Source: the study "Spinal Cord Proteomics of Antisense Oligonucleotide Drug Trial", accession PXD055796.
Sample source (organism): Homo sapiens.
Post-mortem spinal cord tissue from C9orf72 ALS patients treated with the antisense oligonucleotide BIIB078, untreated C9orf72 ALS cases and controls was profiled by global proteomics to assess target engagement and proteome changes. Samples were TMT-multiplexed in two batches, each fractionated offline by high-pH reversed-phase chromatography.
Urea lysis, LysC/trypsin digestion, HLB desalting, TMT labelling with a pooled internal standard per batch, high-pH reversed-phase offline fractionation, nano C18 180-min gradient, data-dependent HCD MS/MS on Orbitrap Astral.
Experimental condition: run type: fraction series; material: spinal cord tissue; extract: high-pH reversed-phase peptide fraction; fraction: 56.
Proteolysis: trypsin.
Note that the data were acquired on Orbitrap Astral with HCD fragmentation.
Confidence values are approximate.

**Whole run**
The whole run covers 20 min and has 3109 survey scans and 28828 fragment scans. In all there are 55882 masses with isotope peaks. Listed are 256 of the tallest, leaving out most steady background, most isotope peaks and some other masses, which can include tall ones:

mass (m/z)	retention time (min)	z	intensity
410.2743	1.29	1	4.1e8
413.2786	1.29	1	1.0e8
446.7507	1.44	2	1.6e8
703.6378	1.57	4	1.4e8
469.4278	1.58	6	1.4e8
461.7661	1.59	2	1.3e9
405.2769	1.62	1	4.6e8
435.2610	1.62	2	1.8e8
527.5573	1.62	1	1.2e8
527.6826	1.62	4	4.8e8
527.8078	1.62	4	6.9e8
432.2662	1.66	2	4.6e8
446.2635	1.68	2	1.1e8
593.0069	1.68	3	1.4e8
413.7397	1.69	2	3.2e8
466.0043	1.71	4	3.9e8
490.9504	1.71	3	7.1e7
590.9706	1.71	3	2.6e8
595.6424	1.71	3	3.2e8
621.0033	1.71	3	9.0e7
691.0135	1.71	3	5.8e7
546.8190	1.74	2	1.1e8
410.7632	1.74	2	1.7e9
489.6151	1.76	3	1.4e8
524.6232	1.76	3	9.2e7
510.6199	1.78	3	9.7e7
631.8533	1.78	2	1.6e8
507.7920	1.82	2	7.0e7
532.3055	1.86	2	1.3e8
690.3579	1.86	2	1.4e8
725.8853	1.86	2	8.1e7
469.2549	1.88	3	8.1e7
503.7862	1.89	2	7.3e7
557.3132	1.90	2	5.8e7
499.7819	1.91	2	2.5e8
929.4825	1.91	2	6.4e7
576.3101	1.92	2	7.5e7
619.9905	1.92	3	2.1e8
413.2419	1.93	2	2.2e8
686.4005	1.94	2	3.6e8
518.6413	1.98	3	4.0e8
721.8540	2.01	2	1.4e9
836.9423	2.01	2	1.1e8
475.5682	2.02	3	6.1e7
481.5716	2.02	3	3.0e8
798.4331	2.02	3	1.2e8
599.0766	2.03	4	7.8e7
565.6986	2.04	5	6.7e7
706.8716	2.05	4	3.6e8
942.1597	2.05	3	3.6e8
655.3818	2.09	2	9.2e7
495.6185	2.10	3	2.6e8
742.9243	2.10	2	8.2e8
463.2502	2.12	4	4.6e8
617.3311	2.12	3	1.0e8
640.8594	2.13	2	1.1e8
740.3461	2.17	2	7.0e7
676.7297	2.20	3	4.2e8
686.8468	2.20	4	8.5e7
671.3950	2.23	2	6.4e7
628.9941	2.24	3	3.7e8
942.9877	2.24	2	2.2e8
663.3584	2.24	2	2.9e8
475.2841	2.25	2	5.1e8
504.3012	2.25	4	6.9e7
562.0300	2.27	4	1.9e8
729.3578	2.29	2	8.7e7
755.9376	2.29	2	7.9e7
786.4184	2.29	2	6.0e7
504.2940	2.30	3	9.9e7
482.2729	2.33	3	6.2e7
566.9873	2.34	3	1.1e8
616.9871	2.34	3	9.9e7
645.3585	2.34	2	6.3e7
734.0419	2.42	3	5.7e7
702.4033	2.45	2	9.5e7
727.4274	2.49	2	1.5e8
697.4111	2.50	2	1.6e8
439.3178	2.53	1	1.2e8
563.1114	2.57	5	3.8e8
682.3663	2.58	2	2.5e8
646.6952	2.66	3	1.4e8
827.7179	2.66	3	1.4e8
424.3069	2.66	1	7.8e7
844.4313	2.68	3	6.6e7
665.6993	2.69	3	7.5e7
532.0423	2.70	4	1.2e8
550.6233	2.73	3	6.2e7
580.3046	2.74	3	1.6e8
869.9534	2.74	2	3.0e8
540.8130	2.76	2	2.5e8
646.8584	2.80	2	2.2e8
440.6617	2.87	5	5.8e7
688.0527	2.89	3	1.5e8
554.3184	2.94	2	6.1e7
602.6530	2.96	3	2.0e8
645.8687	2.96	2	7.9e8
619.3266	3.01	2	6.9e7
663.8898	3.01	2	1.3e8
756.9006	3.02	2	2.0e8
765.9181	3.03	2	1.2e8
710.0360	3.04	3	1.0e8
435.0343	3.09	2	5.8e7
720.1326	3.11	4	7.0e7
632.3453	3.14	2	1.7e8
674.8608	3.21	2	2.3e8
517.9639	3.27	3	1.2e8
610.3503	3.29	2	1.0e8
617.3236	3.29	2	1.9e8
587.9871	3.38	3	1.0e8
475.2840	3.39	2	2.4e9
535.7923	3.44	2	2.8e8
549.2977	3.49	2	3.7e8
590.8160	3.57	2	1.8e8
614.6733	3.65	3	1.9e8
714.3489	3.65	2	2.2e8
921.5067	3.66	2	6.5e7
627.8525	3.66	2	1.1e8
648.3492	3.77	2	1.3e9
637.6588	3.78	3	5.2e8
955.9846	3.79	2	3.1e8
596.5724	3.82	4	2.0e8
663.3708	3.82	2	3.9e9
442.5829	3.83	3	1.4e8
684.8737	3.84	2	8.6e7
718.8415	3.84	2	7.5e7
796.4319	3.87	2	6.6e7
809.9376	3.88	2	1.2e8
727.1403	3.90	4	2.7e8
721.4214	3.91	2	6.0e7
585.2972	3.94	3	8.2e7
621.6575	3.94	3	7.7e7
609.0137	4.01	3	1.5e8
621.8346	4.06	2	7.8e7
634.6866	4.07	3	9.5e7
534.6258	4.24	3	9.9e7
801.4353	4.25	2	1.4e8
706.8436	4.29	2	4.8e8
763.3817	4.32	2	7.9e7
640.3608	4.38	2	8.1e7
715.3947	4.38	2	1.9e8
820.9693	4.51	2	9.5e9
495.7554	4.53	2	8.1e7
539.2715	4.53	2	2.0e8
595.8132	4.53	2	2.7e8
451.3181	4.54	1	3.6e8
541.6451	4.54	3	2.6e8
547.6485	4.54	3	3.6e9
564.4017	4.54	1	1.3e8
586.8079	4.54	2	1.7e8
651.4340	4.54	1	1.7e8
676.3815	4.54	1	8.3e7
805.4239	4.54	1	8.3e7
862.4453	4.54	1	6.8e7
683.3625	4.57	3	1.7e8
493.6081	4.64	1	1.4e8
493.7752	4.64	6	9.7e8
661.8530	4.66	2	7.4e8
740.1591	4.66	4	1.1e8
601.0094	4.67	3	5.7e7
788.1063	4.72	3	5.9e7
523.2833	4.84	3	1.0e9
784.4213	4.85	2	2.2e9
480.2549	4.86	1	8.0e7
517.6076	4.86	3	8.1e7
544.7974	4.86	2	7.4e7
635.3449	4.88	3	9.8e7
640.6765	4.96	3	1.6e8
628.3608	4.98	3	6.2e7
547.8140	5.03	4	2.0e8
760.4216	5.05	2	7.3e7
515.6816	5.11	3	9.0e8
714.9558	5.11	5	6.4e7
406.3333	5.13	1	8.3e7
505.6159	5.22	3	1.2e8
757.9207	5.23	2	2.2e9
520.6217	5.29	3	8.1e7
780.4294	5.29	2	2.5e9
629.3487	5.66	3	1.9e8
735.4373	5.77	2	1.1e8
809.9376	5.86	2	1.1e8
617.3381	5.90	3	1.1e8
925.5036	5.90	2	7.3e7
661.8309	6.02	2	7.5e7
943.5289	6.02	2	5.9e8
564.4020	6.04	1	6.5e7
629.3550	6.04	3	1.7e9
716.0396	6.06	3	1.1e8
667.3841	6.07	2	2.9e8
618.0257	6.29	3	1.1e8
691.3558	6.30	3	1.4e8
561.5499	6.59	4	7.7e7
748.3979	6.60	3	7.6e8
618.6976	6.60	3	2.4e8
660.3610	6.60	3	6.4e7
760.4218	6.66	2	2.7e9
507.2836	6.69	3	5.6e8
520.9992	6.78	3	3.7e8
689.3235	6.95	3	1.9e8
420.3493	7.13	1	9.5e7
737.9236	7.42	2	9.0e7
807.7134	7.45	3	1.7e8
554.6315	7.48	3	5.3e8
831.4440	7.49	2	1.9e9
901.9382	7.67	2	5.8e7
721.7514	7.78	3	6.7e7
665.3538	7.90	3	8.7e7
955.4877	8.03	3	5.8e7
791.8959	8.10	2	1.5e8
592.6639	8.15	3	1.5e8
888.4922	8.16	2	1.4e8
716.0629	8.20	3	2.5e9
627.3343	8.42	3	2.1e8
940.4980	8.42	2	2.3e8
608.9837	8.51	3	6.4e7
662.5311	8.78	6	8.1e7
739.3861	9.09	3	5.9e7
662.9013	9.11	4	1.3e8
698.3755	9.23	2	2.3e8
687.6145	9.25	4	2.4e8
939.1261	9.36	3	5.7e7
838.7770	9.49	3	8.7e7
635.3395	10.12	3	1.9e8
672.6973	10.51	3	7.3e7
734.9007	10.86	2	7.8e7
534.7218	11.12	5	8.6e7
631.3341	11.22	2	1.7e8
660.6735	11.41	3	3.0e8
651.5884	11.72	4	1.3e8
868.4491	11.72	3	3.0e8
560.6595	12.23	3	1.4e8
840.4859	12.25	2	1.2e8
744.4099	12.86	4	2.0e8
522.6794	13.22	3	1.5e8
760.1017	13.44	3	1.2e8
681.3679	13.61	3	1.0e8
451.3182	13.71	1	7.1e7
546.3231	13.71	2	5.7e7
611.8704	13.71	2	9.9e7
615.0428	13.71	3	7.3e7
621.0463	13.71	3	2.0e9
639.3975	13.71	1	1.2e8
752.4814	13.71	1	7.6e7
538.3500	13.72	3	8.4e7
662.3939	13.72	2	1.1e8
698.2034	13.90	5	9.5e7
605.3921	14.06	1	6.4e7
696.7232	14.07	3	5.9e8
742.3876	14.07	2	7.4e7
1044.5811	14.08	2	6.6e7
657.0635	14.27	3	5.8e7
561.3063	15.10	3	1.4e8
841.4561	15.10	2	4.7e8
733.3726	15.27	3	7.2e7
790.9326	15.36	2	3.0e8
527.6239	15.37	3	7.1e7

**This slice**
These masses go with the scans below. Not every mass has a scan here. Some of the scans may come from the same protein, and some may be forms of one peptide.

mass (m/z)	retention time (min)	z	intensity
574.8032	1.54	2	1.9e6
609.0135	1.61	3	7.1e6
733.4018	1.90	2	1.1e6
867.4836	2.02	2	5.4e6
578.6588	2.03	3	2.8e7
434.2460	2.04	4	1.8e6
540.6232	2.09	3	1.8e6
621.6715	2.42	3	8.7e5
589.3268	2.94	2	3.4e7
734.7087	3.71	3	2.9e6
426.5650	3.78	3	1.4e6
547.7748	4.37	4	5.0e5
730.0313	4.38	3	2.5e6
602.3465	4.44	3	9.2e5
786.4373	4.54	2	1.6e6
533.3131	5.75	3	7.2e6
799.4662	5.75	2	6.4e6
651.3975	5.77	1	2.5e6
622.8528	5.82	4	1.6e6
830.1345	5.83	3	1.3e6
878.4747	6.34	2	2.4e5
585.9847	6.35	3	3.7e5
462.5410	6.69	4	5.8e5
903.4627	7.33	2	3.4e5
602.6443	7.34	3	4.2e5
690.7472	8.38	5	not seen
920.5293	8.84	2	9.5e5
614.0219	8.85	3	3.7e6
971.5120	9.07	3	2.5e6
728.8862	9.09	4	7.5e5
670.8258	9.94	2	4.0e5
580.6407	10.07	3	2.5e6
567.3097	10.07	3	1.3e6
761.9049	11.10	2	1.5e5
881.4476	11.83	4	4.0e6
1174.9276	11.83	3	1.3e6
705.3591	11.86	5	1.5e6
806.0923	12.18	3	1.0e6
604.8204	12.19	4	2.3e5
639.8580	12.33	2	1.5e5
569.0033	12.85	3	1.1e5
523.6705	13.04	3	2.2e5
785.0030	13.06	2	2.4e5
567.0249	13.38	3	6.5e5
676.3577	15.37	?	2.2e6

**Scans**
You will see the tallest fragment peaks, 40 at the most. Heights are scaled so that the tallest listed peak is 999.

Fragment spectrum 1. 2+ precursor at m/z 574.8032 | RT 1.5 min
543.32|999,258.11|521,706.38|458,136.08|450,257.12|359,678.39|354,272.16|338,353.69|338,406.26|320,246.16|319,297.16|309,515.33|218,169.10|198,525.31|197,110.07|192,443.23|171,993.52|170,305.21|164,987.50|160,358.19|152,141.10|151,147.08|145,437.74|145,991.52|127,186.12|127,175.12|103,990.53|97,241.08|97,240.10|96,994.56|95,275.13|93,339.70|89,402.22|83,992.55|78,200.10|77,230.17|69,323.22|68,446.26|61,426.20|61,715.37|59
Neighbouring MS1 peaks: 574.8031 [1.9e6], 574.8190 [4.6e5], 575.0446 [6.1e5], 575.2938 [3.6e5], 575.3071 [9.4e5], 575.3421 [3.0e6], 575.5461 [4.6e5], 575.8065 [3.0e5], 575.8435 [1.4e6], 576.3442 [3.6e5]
Interpretation: [TMTpro]-THYPAQQ
Est. probability: 99%
Other possibilities: none close
Peak assignments: 110.07: imm H | 136.08: imm Y | 141.10: internal PA-CO | 147.08: y1+ | 169.10: internal PA | 200.10: internal AQ | 257.12: y2-H2O+ | 258.11: y2-NH3+ | 275.13: y2+ | 297.16: internal PAQ | 305.21: intact tag | 402.22: b4++ | 406.26: b1+ | 426.20: y4-NH3+ | 437.74: b5++ | 443.23: y4+ | 515.33: a2+ | 525.31: b2-H2O+ | 543.32: b2+ | 678.39: a3+ | 706.38: b3+

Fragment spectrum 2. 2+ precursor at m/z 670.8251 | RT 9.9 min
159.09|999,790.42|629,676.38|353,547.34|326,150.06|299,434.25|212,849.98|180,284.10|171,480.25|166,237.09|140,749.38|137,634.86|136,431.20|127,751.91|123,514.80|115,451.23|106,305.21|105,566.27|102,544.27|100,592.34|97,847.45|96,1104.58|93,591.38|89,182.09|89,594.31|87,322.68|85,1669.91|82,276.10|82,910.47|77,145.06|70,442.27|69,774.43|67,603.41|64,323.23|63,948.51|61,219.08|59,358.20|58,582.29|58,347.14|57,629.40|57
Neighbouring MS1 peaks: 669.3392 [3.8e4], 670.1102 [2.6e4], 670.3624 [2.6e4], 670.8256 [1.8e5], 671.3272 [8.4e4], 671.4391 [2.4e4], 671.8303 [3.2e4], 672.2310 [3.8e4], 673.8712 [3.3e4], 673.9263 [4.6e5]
Interpretation: [TMTpro]-ELENWAGSM
Est. probability: 99%
Other possibilities: none close
Peak assignments: 145.06: internal GS | 150.06: y1+ | 159.09: imm W | 219.08: y2-H2O+ | 237.09: y2+ | 276.10: y3-H2O+ | 305.21: intact tag | 347.14: y4-H2O+ | 434.25: b1+ | 547.34: b2+ | 676.38: b3+ | 790.42: b4+ | 1104.58: b7+

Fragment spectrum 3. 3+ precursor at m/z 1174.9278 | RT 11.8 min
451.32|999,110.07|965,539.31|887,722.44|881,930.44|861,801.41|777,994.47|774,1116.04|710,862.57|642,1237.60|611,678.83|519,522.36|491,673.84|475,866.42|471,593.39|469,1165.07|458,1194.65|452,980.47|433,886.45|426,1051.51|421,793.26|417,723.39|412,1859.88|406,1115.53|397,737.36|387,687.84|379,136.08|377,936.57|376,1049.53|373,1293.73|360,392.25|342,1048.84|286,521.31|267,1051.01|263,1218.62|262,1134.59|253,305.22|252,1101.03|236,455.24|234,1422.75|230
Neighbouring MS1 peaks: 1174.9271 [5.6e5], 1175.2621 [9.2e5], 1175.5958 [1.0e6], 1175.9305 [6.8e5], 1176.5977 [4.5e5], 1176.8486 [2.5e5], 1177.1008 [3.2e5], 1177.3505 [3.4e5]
Interpretation: [TMTpro]-SFPSYYTSHVQEEQIEVEETIEAAK[TMTpro]
Est. probability: 99%
Other possibilities: none close
Peak assignments: 110.07: imm H | 136.08: imm Y | 305.22: intact tag | 392.25: b1+ | 451.32: y1+ | 521.31: b2-H2O+ | 522.36: y2+ | 539.31: b2+ | 593.39: y3+ | 678.83: b9-H2O++ | 687.84: b9++ | 722.44: y4+ | 723.39: b4+ | 737.36: b10++ | 801.41: b11++ | 886.45: b5+ | 930.44: b13++ | 936.57: y6+ | 994.47: b14++ | 1049.53: b6+ | 1051.01: b15++ | 1051.51: b15++ M+1 | 1115.53: b16++ | 1116.04: b16++ M+1 | 1134.59: y17-H2O++ | 1165.07: b17++ | 1194.65: y8+ | 1237.60: b8+ | 1293.73: y9+ | 1422.75: y10+ | 1859.88: b13+

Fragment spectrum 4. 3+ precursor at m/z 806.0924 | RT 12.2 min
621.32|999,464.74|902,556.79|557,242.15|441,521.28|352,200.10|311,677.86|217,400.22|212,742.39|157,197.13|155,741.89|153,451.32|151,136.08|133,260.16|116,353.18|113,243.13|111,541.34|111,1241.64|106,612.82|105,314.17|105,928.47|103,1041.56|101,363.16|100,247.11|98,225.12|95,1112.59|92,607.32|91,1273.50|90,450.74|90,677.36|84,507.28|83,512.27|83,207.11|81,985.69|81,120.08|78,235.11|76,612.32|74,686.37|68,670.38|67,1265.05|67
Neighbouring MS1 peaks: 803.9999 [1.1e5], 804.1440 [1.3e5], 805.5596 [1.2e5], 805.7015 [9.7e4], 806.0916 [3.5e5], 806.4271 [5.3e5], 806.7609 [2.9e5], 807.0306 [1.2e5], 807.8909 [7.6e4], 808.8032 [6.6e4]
Interpretation: [TMTpro]-VHEEEIAELQAQIQYAQI
Est. probability: 99%
Other possibilities: none close
Peak assignments: 136.08: imm Y | 200.10: internal QA | 207.11: internal YA-CO | 235.11: internal YA | 242.15: y2-H2O+ | 243.13: y2-NH3+ | 260.16: y2+ | 314.17: y3-NH3+ | 363.16: internal QYA | 400.22: b4++ | 464.74: b5++ | 512.27: b6-H2O++ | 521.28: b6++ | 541.34: b2+ | 556.79: b7++ | 612.32: b8-H2O++ | 612.82: b8-H2O++ M+1 | 621.32: b8++ | 670.38: b3+ | 677.86: b9++ | 741.89: b10++ | 742.39: b10++ M+1 | 928.47: b5+ | 1041.56: b6+ | 1112.59: b7+ | 1241.64: b8+

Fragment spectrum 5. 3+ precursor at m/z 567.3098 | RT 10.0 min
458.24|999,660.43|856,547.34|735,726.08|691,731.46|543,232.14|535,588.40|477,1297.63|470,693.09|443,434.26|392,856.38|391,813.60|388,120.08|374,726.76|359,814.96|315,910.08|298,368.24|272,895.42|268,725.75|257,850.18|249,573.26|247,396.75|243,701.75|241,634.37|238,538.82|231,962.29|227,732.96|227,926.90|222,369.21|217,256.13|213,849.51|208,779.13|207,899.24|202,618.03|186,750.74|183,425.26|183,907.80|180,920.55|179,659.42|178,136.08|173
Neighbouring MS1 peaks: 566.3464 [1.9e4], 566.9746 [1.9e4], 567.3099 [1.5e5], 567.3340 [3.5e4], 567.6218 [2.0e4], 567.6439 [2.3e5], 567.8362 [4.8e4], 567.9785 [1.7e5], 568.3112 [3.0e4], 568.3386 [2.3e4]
Interpretation: [TMTpro]-ELLALDS[Dehydrated]VDPEGR
Est. probability: 45%
Other possibilities: [TMTpro]-ELLALD[Dehydrated]SVDPEGR (40%)
Peak assignments for the first candidate: 232.14: y2+ | 434.26: b1+ | 458.24: y4+ | 547.34: b2+ | 573.26: y5+ | 660.43: b3+ | 731.46: b4+ | 856.38: y8+

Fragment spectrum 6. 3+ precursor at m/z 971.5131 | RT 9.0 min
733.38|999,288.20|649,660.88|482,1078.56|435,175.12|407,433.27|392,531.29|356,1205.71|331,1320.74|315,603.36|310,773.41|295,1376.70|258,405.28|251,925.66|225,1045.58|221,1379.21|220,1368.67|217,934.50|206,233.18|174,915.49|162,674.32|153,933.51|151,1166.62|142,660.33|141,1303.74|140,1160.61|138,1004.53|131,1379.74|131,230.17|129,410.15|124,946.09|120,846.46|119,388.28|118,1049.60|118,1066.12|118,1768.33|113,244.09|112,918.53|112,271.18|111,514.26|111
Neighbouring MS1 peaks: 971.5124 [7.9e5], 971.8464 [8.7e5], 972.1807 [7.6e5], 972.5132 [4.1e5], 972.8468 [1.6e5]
Interpretation: [TMTpro]-QNADISAMQDTIN[Deamidated]K[TMTpro]LENELR
Est. probability: 99%
Other possibilities: none close
Peak assignments: 175.12: y1+ | 244.09: internal QD | 271.18: y2-NH3+ | 288.20: y2+ | 405.28: a1+ | 433.27: b1+ | 514.26: y4-NH3+ | 531.29: y4+ | 603.36: y7++ | 660.33: y5+ | 660.88: y8++ | 733.38: b4+ | 773.41: y6+ | 846.46: b5+ | 915.49: b6-H2O+ | 933.51: b6+ | 1004.53: b7+ | 1205.71: y7+ | 1320.74: y8+

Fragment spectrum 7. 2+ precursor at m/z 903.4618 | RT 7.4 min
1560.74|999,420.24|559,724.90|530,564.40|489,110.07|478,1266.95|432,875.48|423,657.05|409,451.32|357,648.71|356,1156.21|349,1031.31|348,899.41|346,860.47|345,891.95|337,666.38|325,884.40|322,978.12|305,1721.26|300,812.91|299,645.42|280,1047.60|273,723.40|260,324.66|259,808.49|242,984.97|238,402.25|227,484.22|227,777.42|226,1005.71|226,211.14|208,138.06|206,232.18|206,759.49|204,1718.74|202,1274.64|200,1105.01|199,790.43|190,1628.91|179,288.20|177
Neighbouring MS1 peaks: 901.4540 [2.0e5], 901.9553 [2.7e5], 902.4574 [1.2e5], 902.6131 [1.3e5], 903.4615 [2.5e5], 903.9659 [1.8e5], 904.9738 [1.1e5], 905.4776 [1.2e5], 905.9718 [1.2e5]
Interpretation: [TMTpro]-DFVGLEDC[Carbamidomethyl]DK[TMTpro]
Est. probability: 90%
Other possibilities: none close
Peak assignments: 420.24: b1+ | 451.32: y1+ | 666.38: b3+ | 723.40: b4+

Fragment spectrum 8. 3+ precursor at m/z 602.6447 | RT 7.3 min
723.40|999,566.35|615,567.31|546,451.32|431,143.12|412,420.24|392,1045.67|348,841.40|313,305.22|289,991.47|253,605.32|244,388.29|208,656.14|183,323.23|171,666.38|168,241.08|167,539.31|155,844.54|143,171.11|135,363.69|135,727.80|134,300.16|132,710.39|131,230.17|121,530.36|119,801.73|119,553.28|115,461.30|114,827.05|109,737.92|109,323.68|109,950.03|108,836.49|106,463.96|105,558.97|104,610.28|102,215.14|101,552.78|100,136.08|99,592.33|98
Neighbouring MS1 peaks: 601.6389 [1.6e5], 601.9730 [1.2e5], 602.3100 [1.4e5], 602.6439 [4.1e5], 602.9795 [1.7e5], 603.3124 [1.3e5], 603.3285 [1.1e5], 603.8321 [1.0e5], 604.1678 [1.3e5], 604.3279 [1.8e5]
The same neutral mass as scan 7, at another charge and at about the same time. Shared peaks include scan 7's b1+, b3+, b4+ and y1+.
Interpretation: [TMTpro]-DFVGLEDC[Carbamidomethyl]DK[TMTpro]
Est. probability: 99%
Other possibilities: none close
Peak assignments: 143.12: internal GL-CO | 171.11: internal GL | 305.22: intact tag | 363.69: y3++ | 420.24: b1+ | 451.32: y1+ | 539.31: a2+ | 566.35: y2+ | 567.31: b2+ | 666.38: b3+ | 723.40: b4+ | 836.49: b5+ | 841.40: y4+

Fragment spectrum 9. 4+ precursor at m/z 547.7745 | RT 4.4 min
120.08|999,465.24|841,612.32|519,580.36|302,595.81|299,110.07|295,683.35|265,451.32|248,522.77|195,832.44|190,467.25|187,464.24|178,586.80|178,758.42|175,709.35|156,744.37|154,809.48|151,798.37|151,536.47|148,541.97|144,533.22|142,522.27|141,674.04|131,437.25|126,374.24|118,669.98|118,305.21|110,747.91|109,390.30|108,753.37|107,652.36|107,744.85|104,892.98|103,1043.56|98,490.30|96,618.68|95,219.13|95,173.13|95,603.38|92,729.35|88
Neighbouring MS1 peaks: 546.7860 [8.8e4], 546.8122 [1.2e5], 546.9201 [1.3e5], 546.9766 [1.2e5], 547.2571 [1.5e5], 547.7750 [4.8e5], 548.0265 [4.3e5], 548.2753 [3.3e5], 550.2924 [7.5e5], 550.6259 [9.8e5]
Interpretation: [TMTpro]-C[Carbamidomethyl]FADSLEQTN[Deamidated]HEK[TMTpro]
Est. probability: 95%
Other possibilities: none close
Peak assignments: 110.07: imm H | 120.08: imm F | 305.21: intact tag | 437.25: a1+ | 451.32: y1+ | 464.24: y9+++ | 465.24: b1+ | 467.25: y5++ | 522.27: y6-H2O++ | 522.77: y6-NH3++ | 580.36: y2+ | 586.80: y7-H2O++ | 595.81: y7++ | 612.32: b2+ | 652.36: y8++ | 683.35: b3+ | 744.37: y10-H2O++ | 744.85: y10-NH3++ | 753.37: y10++ | 798.37: b4+ | 832.44: y4+ | 1043.56: y6-H2O+

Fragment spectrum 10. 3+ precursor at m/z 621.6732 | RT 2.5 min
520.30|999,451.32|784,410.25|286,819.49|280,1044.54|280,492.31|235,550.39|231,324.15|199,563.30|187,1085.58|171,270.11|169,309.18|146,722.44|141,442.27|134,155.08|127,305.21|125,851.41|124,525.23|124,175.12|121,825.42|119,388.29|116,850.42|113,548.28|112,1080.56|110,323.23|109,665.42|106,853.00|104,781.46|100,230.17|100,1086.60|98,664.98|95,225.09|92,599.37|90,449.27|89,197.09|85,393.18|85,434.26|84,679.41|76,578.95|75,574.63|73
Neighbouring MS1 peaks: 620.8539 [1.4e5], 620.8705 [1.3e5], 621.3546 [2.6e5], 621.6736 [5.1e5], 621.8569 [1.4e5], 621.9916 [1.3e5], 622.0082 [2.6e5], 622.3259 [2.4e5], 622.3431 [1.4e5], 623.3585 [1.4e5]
Interpretation: [TMTpro]-SGAPPESNPGDVK[TMTpro]
Est. probability: 99%
Other possibilities: none close
Peak assignments: 155.08: internal PG | 270.11: internal PGD | 305.21: intact tag | 324.15: internal PPE | 410.25: y5++ | 449.27: b2+ | 451.32: y1+ | 492.31: a3+ | 520.30: b3+ | 525.23: internal PPESN | 550.39: y2+ | 665.42: y3+ | 722.44: y4+ | 819.49: y5+ | 1044.54: b8+

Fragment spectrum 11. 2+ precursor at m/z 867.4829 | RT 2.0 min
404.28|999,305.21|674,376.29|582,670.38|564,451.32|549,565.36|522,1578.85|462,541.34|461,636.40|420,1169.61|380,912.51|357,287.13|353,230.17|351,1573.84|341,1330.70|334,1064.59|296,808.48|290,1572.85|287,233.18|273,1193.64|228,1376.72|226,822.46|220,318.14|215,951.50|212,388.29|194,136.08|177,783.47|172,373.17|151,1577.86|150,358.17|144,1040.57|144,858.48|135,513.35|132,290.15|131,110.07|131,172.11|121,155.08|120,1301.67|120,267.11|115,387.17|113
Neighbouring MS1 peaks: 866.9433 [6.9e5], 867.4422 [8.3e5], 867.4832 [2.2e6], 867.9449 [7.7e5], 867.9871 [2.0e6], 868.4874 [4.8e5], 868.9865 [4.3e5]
Interpretation: [TMTpro]-VHELEQQ[Deamidated]NK[TMTpro]
Est. probability: 98%
Other possibilities: none close
Peak assignments: 110.07: imm H | 267.11: internal HE | 305.21: intact tag | 376.29: a1+ | 404.28: b1+ | 451.32: y1+ | 513.35: a2+ | 541.34: b2+ | 565.36: y2+ | 670.38: b3+ | 783.47: b4+ | 822.46: y4+ | 858.48: parent-H2O++ | 912.51: b5+ | 951.50: y5+ | 1040.57: b6+ | 1064.59: y6+ | 1169.61: b7+ | 1193.64: y7+ | 1330.70: y8+

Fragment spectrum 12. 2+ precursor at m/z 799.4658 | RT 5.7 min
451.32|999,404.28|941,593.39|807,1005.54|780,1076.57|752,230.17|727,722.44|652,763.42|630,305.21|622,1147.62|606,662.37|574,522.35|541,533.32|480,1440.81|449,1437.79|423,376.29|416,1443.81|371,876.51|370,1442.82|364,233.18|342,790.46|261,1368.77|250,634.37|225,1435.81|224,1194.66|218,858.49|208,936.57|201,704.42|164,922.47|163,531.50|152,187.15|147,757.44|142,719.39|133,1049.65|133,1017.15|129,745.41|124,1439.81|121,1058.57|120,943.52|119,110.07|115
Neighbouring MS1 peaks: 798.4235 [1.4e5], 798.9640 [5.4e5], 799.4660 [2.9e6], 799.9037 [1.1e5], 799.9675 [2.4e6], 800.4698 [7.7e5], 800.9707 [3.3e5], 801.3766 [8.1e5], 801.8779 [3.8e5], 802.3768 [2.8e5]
Relative to scan 3, this peptide measures about 1924.84 Da lighter. The peaks in common include scan 3's y1+, y2+, y3+, y4+, y6+ and y8+.
Interpretation: [TMTpro]-VEETIEAAK[TMTpro]
Est. probability: 99%
Other possibilities: none close
Peak assignments: 305.21: intact tag | 376.29: a1+ | 404.28: b1+ | 451.32: y1+ | 522.35: y2+ | 533.32: b2+ | 593.39: y3+ | 634.37: a3+ | 662.37: b3+ | 704.42: y4-H2O+ | 722.44: y4+ | 745.41: b4-H2O+ | 763.42: b4+ | 790.46: parent-H2O++ | 858.49: b5-H2O+ | 876.51: b5+ | 936.57: y6+ | 1005.54: b6+ | 1058.57: b7-H2O+ | 1076.57: b7+ | 1147.62: b8+ | 1194.66: y8+

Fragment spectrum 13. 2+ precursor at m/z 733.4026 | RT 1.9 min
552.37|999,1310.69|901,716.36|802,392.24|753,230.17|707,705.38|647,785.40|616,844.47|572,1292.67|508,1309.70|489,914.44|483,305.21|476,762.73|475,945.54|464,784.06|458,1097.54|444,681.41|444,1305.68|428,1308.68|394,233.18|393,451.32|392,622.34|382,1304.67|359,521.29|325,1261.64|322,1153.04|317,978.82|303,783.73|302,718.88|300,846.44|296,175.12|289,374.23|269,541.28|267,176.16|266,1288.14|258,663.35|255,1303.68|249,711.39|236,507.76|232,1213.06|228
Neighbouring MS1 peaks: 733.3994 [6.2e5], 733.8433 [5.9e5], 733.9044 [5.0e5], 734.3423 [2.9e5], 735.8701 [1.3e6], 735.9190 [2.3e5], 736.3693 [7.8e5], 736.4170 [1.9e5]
Interpretation: [TMTpro]-SETYETK[TMTpro]
Est. probability: 99%
Other possibilities: none close
Peak assignments: 305.21: intact tag | 392.24: b1+ | 451.32: y1+ | 521.29: b2+ | 552.37: y2+ | 622.34: b3+ | 681.41: y3+ | 785.40: b4+ | 844.47: y4+ | 914.44: b5+ | 945.54: y5+

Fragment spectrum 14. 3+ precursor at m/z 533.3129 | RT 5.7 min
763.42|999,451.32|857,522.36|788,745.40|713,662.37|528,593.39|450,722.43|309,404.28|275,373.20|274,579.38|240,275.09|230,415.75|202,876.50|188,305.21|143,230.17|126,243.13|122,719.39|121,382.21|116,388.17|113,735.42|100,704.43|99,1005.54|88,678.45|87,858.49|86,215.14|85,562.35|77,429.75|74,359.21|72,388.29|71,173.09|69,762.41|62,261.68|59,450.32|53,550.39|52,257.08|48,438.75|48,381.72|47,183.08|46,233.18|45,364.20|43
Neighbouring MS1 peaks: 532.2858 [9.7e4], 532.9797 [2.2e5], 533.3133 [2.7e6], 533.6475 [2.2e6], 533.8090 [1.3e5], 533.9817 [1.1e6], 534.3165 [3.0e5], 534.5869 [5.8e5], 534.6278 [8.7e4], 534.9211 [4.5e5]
The same neutral mass as scan 12, at another charge and at about the same time. The peaks in common include that scan's b3+, b4+, b5+, b6+, y1+, y2+, y3+ and y4+.
Interpretation: [TMTpro]-VEETIEAAK[TMTpro]
Est. probability: 99%
Other possibilities: none close
Peak assignments: 215.14: internal TI | 243.13: internal IE | 261.68: y2++ | 305.21: intact tag | 404.28: b1+ | 451.32: y1+ | 522.36: y2+ | 593.39: y3+ | 662.37: b3+ | 704.43: y4-H2O+ | 722.43: y4+ | 735.42: a4+ | 745.40: b4-H2O+ | 763.42: b4+ | 858.49: b5-H2O+ | 876.50: b5+ | 1005.54: b6+

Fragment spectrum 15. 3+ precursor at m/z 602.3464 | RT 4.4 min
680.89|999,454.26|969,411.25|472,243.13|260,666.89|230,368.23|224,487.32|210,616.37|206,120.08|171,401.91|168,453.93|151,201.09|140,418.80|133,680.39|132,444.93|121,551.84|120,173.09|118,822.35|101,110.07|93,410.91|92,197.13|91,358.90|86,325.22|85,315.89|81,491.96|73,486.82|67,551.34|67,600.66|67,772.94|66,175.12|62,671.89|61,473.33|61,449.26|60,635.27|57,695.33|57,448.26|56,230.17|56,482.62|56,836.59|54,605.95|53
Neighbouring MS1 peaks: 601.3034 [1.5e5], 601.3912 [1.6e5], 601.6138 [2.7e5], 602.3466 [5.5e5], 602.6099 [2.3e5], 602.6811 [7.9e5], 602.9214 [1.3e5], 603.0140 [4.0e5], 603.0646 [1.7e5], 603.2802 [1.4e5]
Interpretation: [TMTpro]-K[TMTpro]VHEEEIAEL
Est. probability: 99%
Other possibilities: none close
Peak assignments: 110.07: imm H | 243.13: y2-H2O+ | 418.80: b2++ | 487.32: b3++ | 551.84: b4++ | 616.37: b5++ | 671.89: b6-H2O++ | 680.89: b6++ | 772.94: b8++ | 836.59: b2+

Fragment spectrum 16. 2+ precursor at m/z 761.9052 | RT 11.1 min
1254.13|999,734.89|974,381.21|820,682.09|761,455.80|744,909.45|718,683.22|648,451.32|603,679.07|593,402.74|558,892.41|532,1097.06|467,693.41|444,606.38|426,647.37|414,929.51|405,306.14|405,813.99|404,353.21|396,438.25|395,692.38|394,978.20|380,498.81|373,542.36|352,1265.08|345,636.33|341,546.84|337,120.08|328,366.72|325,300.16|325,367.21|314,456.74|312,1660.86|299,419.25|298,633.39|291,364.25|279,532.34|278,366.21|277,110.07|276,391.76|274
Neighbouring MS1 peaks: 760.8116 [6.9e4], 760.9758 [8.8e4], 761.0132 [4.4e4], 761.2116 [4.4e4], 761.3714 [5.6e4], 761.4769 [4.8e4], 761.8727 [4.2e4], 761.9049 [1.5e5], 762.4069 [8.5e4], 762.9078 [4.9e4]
Interpretation: [TMTpro]-NIDNPALADIY
Est. probability: 40%
Other possibilities: none close
Peak assignments: 419.25: b1+ | 532.34: b2+ | 647.37: b3+ | 929.51: b6+

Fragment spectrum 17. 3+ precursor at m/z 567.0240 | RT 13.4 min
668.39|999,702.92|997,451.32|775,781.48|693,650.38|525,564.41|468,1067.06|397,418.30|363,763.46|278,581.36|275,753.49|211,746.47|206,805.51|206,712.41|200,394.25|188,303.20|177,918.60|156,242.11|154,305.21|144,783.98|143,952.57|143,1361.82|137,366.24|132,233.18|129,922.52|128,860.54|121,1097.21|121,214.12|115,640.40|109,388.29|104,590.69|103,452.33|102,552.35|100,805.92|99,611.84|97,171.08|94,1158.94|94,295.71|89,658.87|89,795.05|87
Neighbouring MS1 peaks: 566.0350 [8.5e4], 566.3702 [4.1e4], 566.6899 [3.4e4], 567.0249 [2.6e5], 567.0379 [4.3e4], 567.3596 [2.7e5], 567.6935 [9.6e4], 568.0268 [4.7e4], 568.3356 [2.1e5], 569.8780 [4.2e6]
Interpretation: [TMTpro]-LYSILGTT[Dehydrated]LK[TMTpro]
Est. probability: 50%
Other possibilities: [TMTpro]-LYSILGT[Dehydrated]TLK[TMTpro] (40%)
Peak assignments for the first candidate: 242.11: internal GTT[Dehydrated] | 305.21: intact tag | 366.24: y4-NH3++ | 394.25: y5-H2O++ | 418.30: b1+ | 451.32: y1+ | 564.41: y2+ | 581.36: b2+ | 640.40: a3+ | 650.38: b3-H2O+ | 668.39: b3+ | 763.46: b4-H2O+ | 781.48: b4+ | 805.51: y5+ | 918.60: y6+

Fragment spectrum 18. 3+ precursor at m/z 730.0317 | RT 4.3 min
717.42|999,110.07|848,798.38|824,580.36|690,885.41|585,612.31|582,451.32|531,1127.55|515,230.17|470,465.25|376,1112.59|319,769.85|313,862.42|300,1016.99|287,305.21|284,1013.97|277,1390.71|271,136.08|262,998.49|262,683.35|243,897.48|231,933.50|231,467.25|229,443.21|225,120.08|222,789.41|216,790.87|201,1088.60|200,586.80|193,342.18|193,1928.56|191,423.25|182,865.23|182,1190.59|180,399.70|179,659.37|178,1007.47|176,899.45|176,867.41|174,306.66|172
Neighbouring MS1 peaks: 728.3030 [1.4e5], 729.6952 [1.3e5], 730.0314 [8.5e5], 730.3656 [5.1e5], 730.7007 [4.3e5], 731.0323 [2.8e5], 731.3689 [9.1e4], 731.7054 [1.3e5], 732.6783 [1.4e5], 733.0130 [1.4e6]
Same neutral mass as scan 9, at another charge and at about the same time. Shared peaks include that scan's b1+, b2+, b3+, b4+, y1+, y2+ and y5++.
Interpretation: [TMTpro]-C[Carbamidomethyl]FADSLEQTN[Deamidated]HEK[TMTpro]
Est. probability: 98%
Other possibilities: none close
Peak assignments: 110.07: imm H | 120.08: imm F | 305.21: intact tag | 451.32: y1+ | 465.25: b1+ | 467.25: y5++ | 580.36: y2+ | 586.80: y7-H2O++ | 612.31: b2+ | 683.35: b3+ | 717.42: y3+ | 798.38: b4+ | 862.42: y12++ | 867.41: b5-H2O+ | 885.41: b5+ | 933.50: y5+ | 998.49: b6+ | 1127.55: b7+ | 1190.59: y7+ | 1390.71: y9+

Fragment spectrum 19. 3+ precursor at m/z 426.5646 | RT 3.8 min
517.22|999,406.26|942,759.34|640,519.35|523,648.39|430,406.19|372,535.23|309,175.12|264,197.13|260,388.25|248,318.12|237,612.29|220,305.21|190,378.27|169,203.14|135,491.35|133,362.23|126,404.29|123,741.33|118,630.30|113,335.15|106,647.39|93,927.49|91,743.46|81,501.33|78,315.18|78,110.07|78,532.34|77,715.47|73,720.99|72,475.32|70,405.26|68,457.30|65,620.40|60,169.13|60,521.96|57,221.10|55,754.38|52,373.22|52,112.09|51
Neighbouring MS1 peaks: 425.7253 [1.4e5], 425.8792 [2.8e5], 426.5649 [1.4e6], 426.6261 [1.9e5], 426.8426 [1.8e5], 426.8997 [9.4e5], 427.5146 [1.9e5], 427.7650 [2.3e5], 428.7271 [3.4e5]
Interpretation: [TMTpro]-TLEIE[Dehydrated]AC[Carbamidomethyl]R
Est. probability: 60%
Other possibilities: none close
Peak assignments: 112.09: imm R-NH3 | 175.12: y1+ | 305.21: intact tag | 318.12: y2-NH3+ | 335.15: y2+ | 378.27: a1+ | 406.19: y3+ | 406.26: b1+ | 491.35: a2+ | 501.33: b2-H2O+ | 517.22: y4+ | 519.35: b2+ | 612.29: y5-H2O+ | 620.40: a3+ | 630.30: y5+ | 648.39: b3+ | 741.33: y6-H2O+ | 743.46: b4-H2O+ | 759.34: y6+

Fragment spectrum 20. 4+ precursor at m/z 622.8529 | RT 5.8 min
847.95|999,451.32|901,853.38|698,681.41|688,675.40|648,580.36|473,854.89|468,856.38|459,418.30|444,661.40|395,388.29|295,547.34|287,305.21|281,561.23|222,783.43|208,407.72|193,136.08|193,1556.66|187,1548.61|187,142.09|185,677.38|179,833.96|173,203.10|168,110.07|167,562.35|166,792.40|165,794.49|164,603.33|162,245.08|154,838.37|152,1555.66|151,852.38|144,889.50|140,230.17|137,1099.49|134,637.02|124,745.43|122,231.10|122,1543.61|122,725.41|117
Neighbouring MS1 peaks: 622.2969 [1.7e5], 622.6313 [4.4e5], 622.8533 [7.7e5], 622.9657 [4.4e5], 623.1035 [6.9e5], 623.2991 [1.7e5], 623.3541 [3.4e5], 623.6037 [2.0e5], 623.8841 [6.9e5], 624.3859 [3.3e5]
Interpretation: [TMTpro]-IEQVDK[TMTpro]EDEITEK[TMTpro]
Est. probability: 99%
Other possibilities: none close
Peak assignments: 245.08: internal ED | 305.21: intact tag | 418.30: b1+ | 451.32: y1+ | 547.34: b2+ | 562.35: y2-H2O+ | 580.36: y2+ | 661.40: b6++ | 675.40: b3+ | 681.41: y3+ | 783.43: b8++ | 792.40: internal DK[TMTpro]ED | 794.49: y4+ | 847.95: b9++ | 889.50: b5+

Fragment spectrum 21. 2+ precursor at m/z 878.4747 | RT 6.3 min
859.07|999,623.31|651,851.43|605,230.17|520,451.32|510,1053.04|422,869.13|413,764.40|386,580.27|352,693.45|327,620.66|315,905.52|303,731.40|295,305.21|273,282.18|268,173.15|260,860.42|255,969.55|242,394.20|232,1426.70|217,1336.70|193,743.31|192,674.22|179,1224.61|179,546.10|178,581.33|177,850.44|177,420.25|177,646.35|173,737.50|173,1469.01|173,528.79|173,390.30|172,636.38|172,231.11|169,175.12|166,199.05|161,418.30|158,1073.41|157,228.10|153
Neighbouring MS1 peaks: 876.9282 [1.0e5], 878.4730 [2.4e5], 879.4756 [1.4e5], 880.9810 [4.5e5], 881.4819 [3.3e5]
Interpretation: [TMTpro]-DC[Carbamidomethyl]ALSPDELK[TMTpro]
Est. probability: 99%
Other possibilities: none close
Peak assignments: 305.21: intact tag | 420.25: b1+ | 451.32: y1+ | 580.27: b2+ | 623.31: a3+ | 693.45: y3+ | 764.40: b4+ | 851.43: b5+ | 905.52: y5+ | 1336.70: y9+

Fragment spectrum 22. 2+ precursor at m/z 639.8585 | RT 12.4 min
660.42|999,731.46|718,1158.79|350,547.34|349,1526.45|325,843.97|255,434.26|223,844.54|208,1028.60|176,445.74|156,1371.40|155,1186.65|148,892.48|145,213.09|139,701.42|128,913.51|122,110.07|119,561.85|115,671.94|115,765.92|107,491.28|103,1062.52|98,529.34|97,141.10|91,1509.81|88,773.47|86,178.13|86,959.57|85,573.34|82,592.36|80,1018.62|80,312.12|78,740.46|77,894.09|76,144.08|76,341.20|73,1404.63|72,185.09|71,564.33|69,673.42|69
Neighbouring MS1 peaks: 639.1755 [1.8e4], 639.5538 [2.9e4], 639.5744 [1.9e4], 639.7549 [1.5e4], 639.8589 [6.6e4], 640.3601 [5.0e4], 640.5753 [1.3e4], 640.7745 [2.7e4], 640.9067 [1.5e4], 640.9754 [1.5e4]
Interpretation: [TMTpro]-ELLALDSVD
Est. probability: 99%
Other possibilities: none close
Peak assignments: 434.26: b1+ | 529.34: b2-H2O+ | 547.34: b2+ | 660.42: b3+ | 731.46: b4+ | 844.54: b5+ | 959.57: b6+ | 1028.60: b7-H2O+

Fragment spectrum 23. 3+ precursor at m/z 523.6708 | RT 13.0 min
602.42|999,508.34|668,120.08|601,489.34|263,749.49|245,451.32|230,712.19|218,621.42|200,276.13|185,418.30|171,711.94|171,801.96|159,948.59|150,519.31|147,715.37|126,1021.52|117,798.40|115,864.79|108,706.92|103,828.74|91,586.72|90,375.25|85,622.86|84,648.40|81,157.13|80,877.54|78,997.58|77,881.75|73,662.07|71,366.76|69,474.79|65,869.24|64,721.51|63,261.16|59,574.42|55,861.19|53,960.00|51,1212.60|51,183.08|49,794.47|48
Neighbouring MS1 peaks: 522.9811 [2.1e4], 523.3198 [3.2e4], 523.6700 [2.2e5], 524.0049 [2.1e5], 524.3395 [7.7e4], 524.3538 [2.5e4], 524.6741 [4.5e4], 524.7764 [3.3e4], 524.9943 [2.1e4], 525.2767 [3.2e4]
Interpretation: [TMTpro]-LALFQAIGK[TMTpro]
Est. probability: 99%
Other possibilities: none close
Peak assignments: 120.08: imm F | 276.13: internal FQ | 418.30: b1+ | 451.32: y1+ | 489.34: b2+ | 508.34: y2+ | 574.42: a3+ | 602.42: b3+ | 621.42: y3+ | 749.49: b4+ | 877.54: b5+ | 948.59: b6+

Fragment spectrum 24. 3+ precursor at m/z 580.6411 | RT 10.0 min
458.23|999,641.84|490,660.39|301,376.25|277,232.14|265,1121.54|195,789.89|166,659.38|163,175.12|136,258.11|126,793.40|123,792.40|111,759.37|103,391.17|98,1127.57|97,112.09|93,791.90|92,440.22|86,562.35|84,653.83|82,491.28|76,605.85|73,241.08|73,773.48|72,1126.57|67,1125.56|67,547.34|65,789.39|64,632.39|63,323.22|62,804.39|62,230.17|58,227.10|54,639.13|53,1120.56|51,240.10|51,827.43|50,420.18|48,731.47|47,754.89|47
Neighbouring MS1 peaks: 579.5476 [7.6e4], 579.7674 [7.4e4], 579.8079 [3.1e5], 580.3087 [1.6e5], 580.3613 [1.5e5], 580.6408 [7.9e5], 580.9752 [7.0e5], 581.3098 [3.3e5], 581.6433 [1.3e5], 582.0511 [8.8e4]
Interpretation: [TMTpro]-ELLALDSVDPEGR with a sodium ion in place of a proton (+21.982 Da); the site is not settled
Est. probability: 90%
Other possibilities: none close
Peak assignments: 112.09: imm R-NH3 | 175.12: y1+ | 232.14: y2+ | 440.22: y4-H2O+ | 458.23: y4+ | 547.34: b2+ | 653.83: y12++ | 759.37: y7+

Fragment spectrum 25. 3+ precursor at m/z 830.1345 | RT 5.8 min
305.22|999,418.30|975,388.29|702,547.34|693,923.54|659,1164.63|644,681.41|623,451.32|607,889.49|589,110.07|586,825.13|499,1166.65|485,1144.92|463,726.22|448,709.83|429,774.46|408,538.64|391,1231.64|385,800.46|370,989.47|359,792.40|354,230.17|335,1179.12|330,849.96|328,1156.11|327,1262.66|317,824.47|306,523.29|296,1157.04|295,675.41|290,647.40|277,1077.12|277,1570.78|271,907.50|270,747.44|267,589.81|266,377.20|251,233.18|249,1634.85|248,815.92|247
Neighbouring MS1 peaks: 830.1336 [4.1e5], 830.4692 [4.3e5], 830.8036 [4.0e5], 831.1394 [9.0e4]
Same neutral mass as scan 20, in a different charge state and at about the same time. Recurring here: that scan's b1+, b2+, b3+, b5+, y1+ and y3+.
Interpretation: [TMTpro]-IEQVDK[TMTpro]EDEITEK[TMTpro]
Est. probability: 99%
Other possibilities: none close
Peak assignments: 305.22: intact tag | 418.30: b1+ | 451.32: y1+ | 547.34: b2+ | 647.40: a3+ | 675.41: b3+ | 681.41: y3+ | 774.46: b4+ | 792.40: internal DK[TMTpro]ED | 800.46: y8++ | 824.47: parent-NH3+++ | 889.49: b5+ | 907.50: y10++ | 923.54: y5+

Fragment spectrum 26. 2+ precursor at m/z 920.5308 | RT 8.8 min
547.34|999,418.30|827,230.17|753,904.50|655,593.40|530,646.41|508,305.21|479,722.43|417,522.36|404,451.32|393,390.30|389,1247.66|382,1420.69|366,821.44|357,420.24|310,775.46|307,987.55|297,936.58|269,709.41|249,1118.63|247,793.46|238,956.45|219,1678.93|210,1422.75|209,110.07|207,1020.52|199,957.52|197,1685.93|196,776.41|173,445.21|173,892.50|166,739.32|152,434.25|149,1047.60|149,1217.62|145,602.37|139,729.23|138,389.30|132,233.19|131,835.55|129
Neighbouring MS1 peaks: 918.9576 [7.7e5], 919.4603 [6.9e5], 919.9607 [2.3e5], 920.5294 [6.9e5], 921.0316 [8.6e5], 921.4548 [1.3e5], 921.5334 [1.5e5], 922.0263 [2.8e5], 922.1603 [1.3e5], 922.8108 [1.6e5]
Compared with scan 12, this peptide measures about 242.13 Da heavier. The peaks in common include scan 12's y1+, y2+, y3+, y4+ and y6+. Moved by the same mass: scan 12's b1+ to 646.41 (b3+ here), b2+ to 775.46 (b4+ here), b3+ to 904.50 (b5+ here), b5+ to 1118.63 (b7+ here), b6+ to 1247.66 (b8+ here).
Interpretation: [TMTpro]-IEVEETIEAAK[TMTpro]
Est. probability: 99%
Other possibilities: none close
Peak assignments: 305.21: intact tag | 390.30: a1+ | 418.30: b1+ | 451.32: y1+ | 522.36: y2+ | 547.34: b2+ | 593.40: y3+ | 646.41: b3+ | 722.43: y4+ | 775.46: b4+ | 904.50: b5+ | 936.58: y6+ | 987.55: b6-H2O+ | 1047.60: y7-H2O+ | 1118.63: b7+ | 1247.66: b8+ | 1422.75: y10+

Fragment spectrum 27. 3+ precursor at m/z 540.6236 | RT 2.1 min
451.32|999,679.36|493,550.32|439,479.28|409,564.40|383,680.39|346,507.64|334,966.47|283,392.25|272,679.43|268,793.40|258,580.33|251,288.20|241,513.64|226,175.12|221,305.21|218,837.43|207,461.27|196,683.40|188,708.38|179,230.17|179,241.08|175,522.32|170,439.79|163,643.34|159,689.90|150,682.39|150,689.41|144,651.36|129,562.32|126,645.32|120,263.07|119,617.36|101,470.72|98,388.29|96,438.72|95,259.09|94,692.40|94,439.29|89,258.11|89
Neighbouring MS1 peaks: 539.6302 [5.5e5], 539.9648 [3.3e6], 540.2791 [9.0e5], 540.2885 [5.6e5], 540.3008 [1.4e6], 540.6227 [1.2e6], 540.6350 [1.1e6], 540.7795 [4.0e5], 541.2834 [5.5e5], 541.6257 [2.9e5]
Interpretation: [TMTpro]-SSAENM[Oxidation]DLK[TMTpro] as its M+1 isotope
Est. probability: 99%
Other possibilities: none close
Peak assignments: 263.07: internal M[Oxidation]D | 305.21: intact tag | 392.25: b1+ | 451.32: y1+ | 461.27: b2-H2O+ | 479.28: b2+ | 522.32: a3+ | 550.32: b3+ | 564.40: y2+ | 651.36: a4+ | 679.36: b4+ | 679.43: y3+ | 793.40: b5+

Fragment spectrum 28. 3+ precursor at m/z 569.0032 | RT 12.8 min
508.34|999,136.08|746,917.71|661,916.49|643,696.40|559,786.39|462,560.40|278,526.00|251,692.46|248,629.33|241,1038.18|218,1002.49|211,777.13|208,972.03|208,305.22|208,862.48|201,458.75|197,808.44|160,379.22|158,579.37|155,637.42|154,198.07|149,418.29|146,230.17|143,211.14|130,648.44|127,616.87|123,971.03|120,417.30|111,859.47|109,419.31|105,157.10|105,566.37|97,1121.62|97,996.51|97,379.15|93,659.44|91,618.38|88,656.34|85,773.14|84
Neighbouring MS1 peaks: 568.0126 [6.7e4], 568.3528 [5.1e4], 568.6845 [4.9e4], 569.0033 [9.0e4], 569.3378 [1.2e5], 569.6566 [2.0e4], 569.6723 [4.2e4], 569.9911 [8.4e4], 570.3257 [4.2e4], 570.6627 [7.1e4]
Interpretation: [TMTpro]-LFMYGPLAGK[TMTpro]
Est. probability: 99%
Other possibilities: none close
Peak assignments: 136.08: imm Y | 305.22: intact tag | 418.29: b1+ | 508.34: y2+ | 579.37: y3+ | 692.46: y4+ | 696.40: b3+ | 859.47: b4+ | 916.49: b5+

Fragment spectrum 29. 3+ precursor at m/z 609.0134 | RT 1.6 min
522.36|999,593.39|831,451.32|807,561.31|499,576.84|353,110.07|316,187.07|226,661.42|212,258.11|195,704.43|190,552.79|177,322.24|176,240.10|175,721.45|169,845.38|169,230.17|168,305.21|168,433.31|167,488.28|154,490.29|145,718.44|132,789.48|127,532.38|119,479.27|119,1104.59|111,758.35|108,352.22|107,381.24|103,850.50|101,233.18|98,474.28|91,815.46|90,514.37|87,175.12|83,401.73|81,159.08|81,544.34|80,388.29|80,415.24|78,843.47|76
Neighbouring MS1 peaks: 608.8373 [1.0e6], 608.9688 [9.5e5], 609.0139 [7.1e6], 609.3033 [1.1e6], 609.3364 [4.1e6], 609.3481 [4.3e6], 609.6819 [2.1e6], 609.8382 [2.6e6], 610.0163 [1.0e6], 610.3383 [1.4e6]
Interpretation: [TMTpro]-KVEGAGEEQAAK[TMTpro]
Est. probability: 60%
Other possibilities: K[TMTpro]VEGAGEEQAAK[TMTpro] (40%)
Peak assignments for the first candidate: 159.08: internal EG-CO | 187.07: internal EG | 240.10: internal EQ-H2O | 258.11: internal EQ | 305.21: intact tag | 415.24: b6-NH3++ | 433.31: b1+ | 451.32: y1+ | 479.27: b7-H2O++ | 488.28: b7++ | 514.37: b2-H2O+ | 522.36: y2+ | 532.38: b2+ | 552.79: b8++ | 593.39: y3+ | 661.42: b3+ | 704.43: y4-NH3+ | 718.44: b4+ | 721.45: y4+ | 789.48: b5+ | 850.50: y5+ | 1104.59: b8+

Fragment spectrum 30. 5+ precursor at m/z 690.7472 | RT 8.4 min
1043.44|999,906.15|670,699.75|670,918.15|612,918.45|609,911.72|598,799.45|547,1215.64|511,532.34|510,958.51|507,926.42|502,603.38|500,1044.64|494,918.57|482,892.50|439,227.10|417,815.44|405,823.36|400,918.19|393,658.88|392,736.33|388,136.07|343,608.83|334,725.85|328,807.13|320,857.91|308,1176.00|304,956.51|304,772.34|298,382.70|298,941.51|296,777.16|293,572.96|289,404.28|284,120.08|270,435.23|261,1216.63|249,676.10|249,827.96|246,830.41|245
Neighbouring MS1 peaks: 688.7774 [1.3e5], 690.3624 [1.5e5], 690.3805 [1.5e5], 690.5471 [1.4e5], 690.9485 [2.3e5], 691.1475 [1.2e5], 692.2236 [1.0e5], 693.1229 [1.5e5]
Interpretation: [TMTpro]-VQAENDFGK[TMTpro]GPEPESVIGYSGEDYPR as its M+1 isotope
Est. probability: 90%
Other possibilities: none close
Peak assignments: 120.08: imm F | 136.07: imm Y | 404.28: b1+ | 435.23: y3+ | 532.34: b2+ | 603.38: b3+ | 736.33: y6+ | 799.45: b9++ | 823.36: y7+ | 827.96: b10++ | 926.42: y17++ | 1043.44: y9+

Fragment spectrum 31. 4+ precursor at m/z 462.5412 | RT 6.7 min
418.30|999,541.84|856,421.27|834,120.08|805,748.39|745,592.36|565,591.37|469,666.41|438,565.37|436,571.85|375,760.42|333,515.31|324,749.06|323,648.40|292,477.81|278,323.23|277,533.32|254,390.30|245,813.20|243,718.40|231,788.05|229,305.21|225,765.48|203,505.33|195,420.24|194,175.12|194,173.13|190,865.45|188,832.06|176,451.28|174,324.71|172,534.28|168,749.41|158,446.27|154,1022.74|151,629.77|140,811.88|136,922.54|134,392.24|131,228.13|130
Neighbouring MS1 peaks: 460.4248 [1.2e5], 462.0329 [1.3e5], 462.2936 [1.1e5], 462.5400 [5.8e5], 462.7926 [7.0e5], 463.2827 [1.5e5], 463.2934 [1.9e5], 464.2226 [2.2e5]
Interpretation: [TMTpro]-LFTVQIPHK[TMTpro]R
Est. probability: 99%
Other possibilities: none close
Peak assignments: 120.08: imm F | 175.12: y1+ | 228.13: internal VQ | 305.21: intact tag | 390.30: a1+ | 418.30: b1+ | 421.27: y4++ | 477.81: y5++ | 533.32: y6-NH3++ | 541.84: y6++ | 565.37: b2+ | 591.37: y7++ | 648.40: b3-H2O+ | 666.41: b3+ | 765.48: b4+

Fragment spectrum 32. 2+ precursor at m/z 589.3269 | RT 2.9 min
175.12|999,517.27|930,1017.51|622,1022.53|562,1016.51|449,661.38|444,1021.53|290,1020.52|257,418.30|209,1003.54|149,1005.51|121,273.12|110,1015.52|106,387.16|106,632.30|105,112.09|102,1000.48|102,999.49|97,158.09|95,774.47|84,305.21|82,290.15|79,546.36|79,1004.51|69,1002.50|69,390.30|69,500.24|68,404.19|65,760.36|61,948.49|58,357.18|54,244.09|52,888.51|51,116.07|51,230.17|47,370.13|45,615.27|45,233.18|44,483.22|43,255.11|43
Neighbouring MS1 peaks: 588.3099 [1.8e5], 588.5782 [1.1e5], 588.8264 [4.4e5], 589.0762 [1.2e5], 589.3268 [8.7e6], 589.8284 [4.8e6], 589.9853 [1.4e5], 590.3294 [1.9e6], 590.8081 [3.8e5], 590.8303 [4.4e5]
Interpretation: [TMTpro]-LQDLNDR
Est. probability: 99%
Other possibilities: none close
Peak assignments: 112.09: imm R-NH3 | 158.09: y1-NH3+ | 175.12: y1+ | 244.09: internal QD | 273.12: y2-NH3+ | 290.15: y2+ | 305.21: intact tag | 357.18: internal QDL | 387.16: y3-NH3+ | 390.30: a1+ | 404.19: y3+ | 418.30: b1+ | 500.24: y4-NH3+ | 517.27: y4+ | 546.36: b2+ | 615.27: y5-NH3+ | 632.30: y5+ | 661.38: b3+ | 760.36: y6+ | 774.47: b4+ | 888.51: b5+ | 1003.54: b6+

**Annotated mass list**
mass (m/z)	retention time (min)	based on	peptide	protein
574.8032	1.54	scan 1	[TMTpro]-THYPAQQ	BAG3
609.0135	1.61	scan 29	[TMTpro]-KVEGAGEEQAAK[TMTpro] (site uncertain)	NEFL
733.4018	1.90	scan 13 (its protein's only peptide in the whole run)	[TMTpro]-SETYETK[TMTpro]	SUN1 (or a close relative) (rests on one peptide)
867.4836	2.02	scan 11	[TMTpro]-VHELEQQ[Deamidated]NK[TMTpro]	NEFL
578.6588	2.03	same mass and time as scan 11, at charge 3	[TMTpro]-VHELEQQ[Deamidated]NK[TMTpro]	NEFL
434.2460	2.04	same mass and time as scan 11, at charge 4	[TMTpro]-VHELEQQ[Deamidated]NK[TMTpro]	NEFL
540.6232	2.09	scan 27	[TMTpro]-SSAENM[Oxidation]DLK[TMTpro] as its M+1 isotope	RTN4
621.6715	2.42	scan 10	[TMTpro]-SGAPPESNPGDVK[TMTpro]	NFASC
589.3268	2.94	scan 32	[TMTpro]-LQDLNDR	NEFL
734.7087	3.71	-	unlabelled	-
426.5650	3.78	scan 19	[TMTpro]-TLEIE[Dehydrated]AC[Carbamidomethyl]R (uncertain)	NEFL, if the peptide is right
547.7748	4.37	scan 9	[TMTpro]-C[Carbamidomethyl]FADSLEQTN[Deamidated]HEK[TMTpro]	RTN4
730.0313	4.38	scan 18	[TMTpro]-C[Carbamidomethyl]FADSLEQTN[Deamidated]HEK[TMTpro]	RTN4
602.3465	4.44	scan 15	[TMTpro]-K[TMTpro]VHEEEIAEL	NEFL
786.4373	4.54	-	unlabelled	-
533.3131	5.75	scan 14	[TMTpro]-VEETIEAAK[TMTpro]	NEFL
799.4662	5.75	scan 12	[TMTpro]-VEETIEAAK[TMTpro]	NEFL
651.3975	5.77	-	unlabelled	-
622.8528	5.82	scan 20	[TMTpro]-IEQVDK[TMTpro]EDEITEK[TMTpro]	NOP58
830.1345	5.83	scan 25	[TMTpro]-IEQVDK[TMTpro]EDEITEK[TMTpro]	NOP58
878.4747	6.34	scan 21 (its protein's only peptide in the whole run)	[TMTpro]-DC[Carbamidomethyl]ALSPDELK[TMTpro]	RHOT1 (rests on one peptide)
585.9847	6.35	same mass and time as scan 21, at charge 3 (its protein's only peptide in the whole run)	[TMTpro]-DC[Carbamidomethyl]ALSPDELK[TMTpro]	RHOT1 (rests on one peptide)
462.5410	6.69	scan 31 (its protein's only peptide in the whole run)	[TMTpro]-LFTVQIPHK[TMTpro]R	PREB (rests on one peptide)
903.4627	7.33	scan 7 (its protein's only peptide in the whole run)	[TMTpro]-DFVGLEDC[Carbamidomethyl]DK[TMTpro]	IFT140 (rests on one peptide)
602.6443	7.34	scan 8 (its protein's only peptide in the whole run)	[TMTpro]-DFVGLEDC[Carbamidomethyl]DK[TMTpro]	IFT140 (rests on one peptide)
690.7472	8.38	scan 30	[TMTpro]-VQAENDFGK[TMTpro]GPEPESVIGYSGEDYPR as its M+1 isotope	NFASC
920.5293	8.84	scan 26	[TMTpro]-IEVEETIEAAK[TMTpro]	NEFL
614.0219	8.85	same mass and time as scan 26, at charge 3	[TMTpro]-IEVEETIEAAK[TMTpro]	NEFL
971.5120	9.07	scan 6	[TMTpro]-QNADISAMQDTIN[Deamidated]K[TMTpro]LENELR	NEFL
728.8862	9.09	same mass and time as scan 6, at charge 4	[TMTpro]-QNADISAMQDTIN[Deamidated]K[TMTpro]LENELR	NEFL
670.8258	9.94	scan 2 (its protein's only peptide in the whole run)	[TMTpro]-ELENWAGSM	CHMP4B (rests on one peptide)
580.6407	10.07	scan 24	[TMTpro]-ELLALDSVDPEGR and a sodium ion in place of a proton (+21.982 Da), position not fixed by the fragments	BAG3
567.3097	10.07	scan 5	[TMTpro]-ELLALDS[Dehydrated]VDPEGR (site uncertain)	BAG3
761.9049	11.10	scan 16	[TMTpro]-NIDNPALADIY (only a guess)	WDR1, if the peptide is right
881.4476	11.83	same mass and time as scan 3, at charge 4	[TMTpro]-SFPSYYTSHVQEEQIEVEETIEAAK[TMTpro]	NEFL
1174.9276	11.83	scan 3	[TMTpro]-SFPSYYTSHVQEEQIEVEETIEAAK[TMTpro]	NEFL
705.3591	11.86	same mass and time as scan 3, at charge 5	[TMTpro]-SFPSYYTSHVQEEQIEVEETIEAAK[TMTpro]	NEFL
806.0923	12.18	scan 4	[TMTpro]-VHEEEIAELQAQIQYAQI	NEFL
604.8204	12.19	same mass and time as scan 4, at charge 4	[TMTpro]-VHEEEIAELQAQIQYAQI	NEFL
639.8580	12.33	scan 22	[TMTpro]-ELLALDSVD	BAG3
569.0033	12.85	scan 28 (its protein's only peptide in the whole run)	[TMTpro]-LFMYGPLAGK[TMTpro]	DMXL1 (rests on one peptide)
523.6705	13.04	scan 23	[TMTpro]-LALFQAIGK[TMTpro]	EPPK1
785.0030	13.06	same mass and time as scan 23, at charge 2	[TMTpro]-LALFQAIGK[TMTpro]	EPPK1
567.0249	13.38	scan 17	[TMTpro]-LYSILGTT[Dehydrated]LK[TMTpro] (site uncertain)	WDR1
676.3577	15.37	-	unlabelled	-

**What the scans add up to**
- Scans 1, 5, 22 and 24: 3 peptides of BAG family molecular chaperone regulator 3 (BAG3, O95817). These scans cover residues 231-237 and 461-473 of its 575 residues.
- Scans 3, 4, 6, 11, 12, 14, 15, 26, 29 and 32: 9 peptides of Neurofilament light polypeptide (NEFL, P07196). These scans cover residues 94-100, 108-116, 225-243, 340-359, 438-462 and 529-540 of its 543 residues. Scan 19 may belong here too.
- Scans 9, 18 and 27: 2 peptides of Reticulon-4 (RTN4, Q9NQC3). These scans cover residues 202-210 and 424-436 of its 1192 residues.
- Scans 10 and 30: 2 peptides of Neurofascin (NFASC, O94856). These scans cover residues 723-735 and 801-826 of its 1347 residues.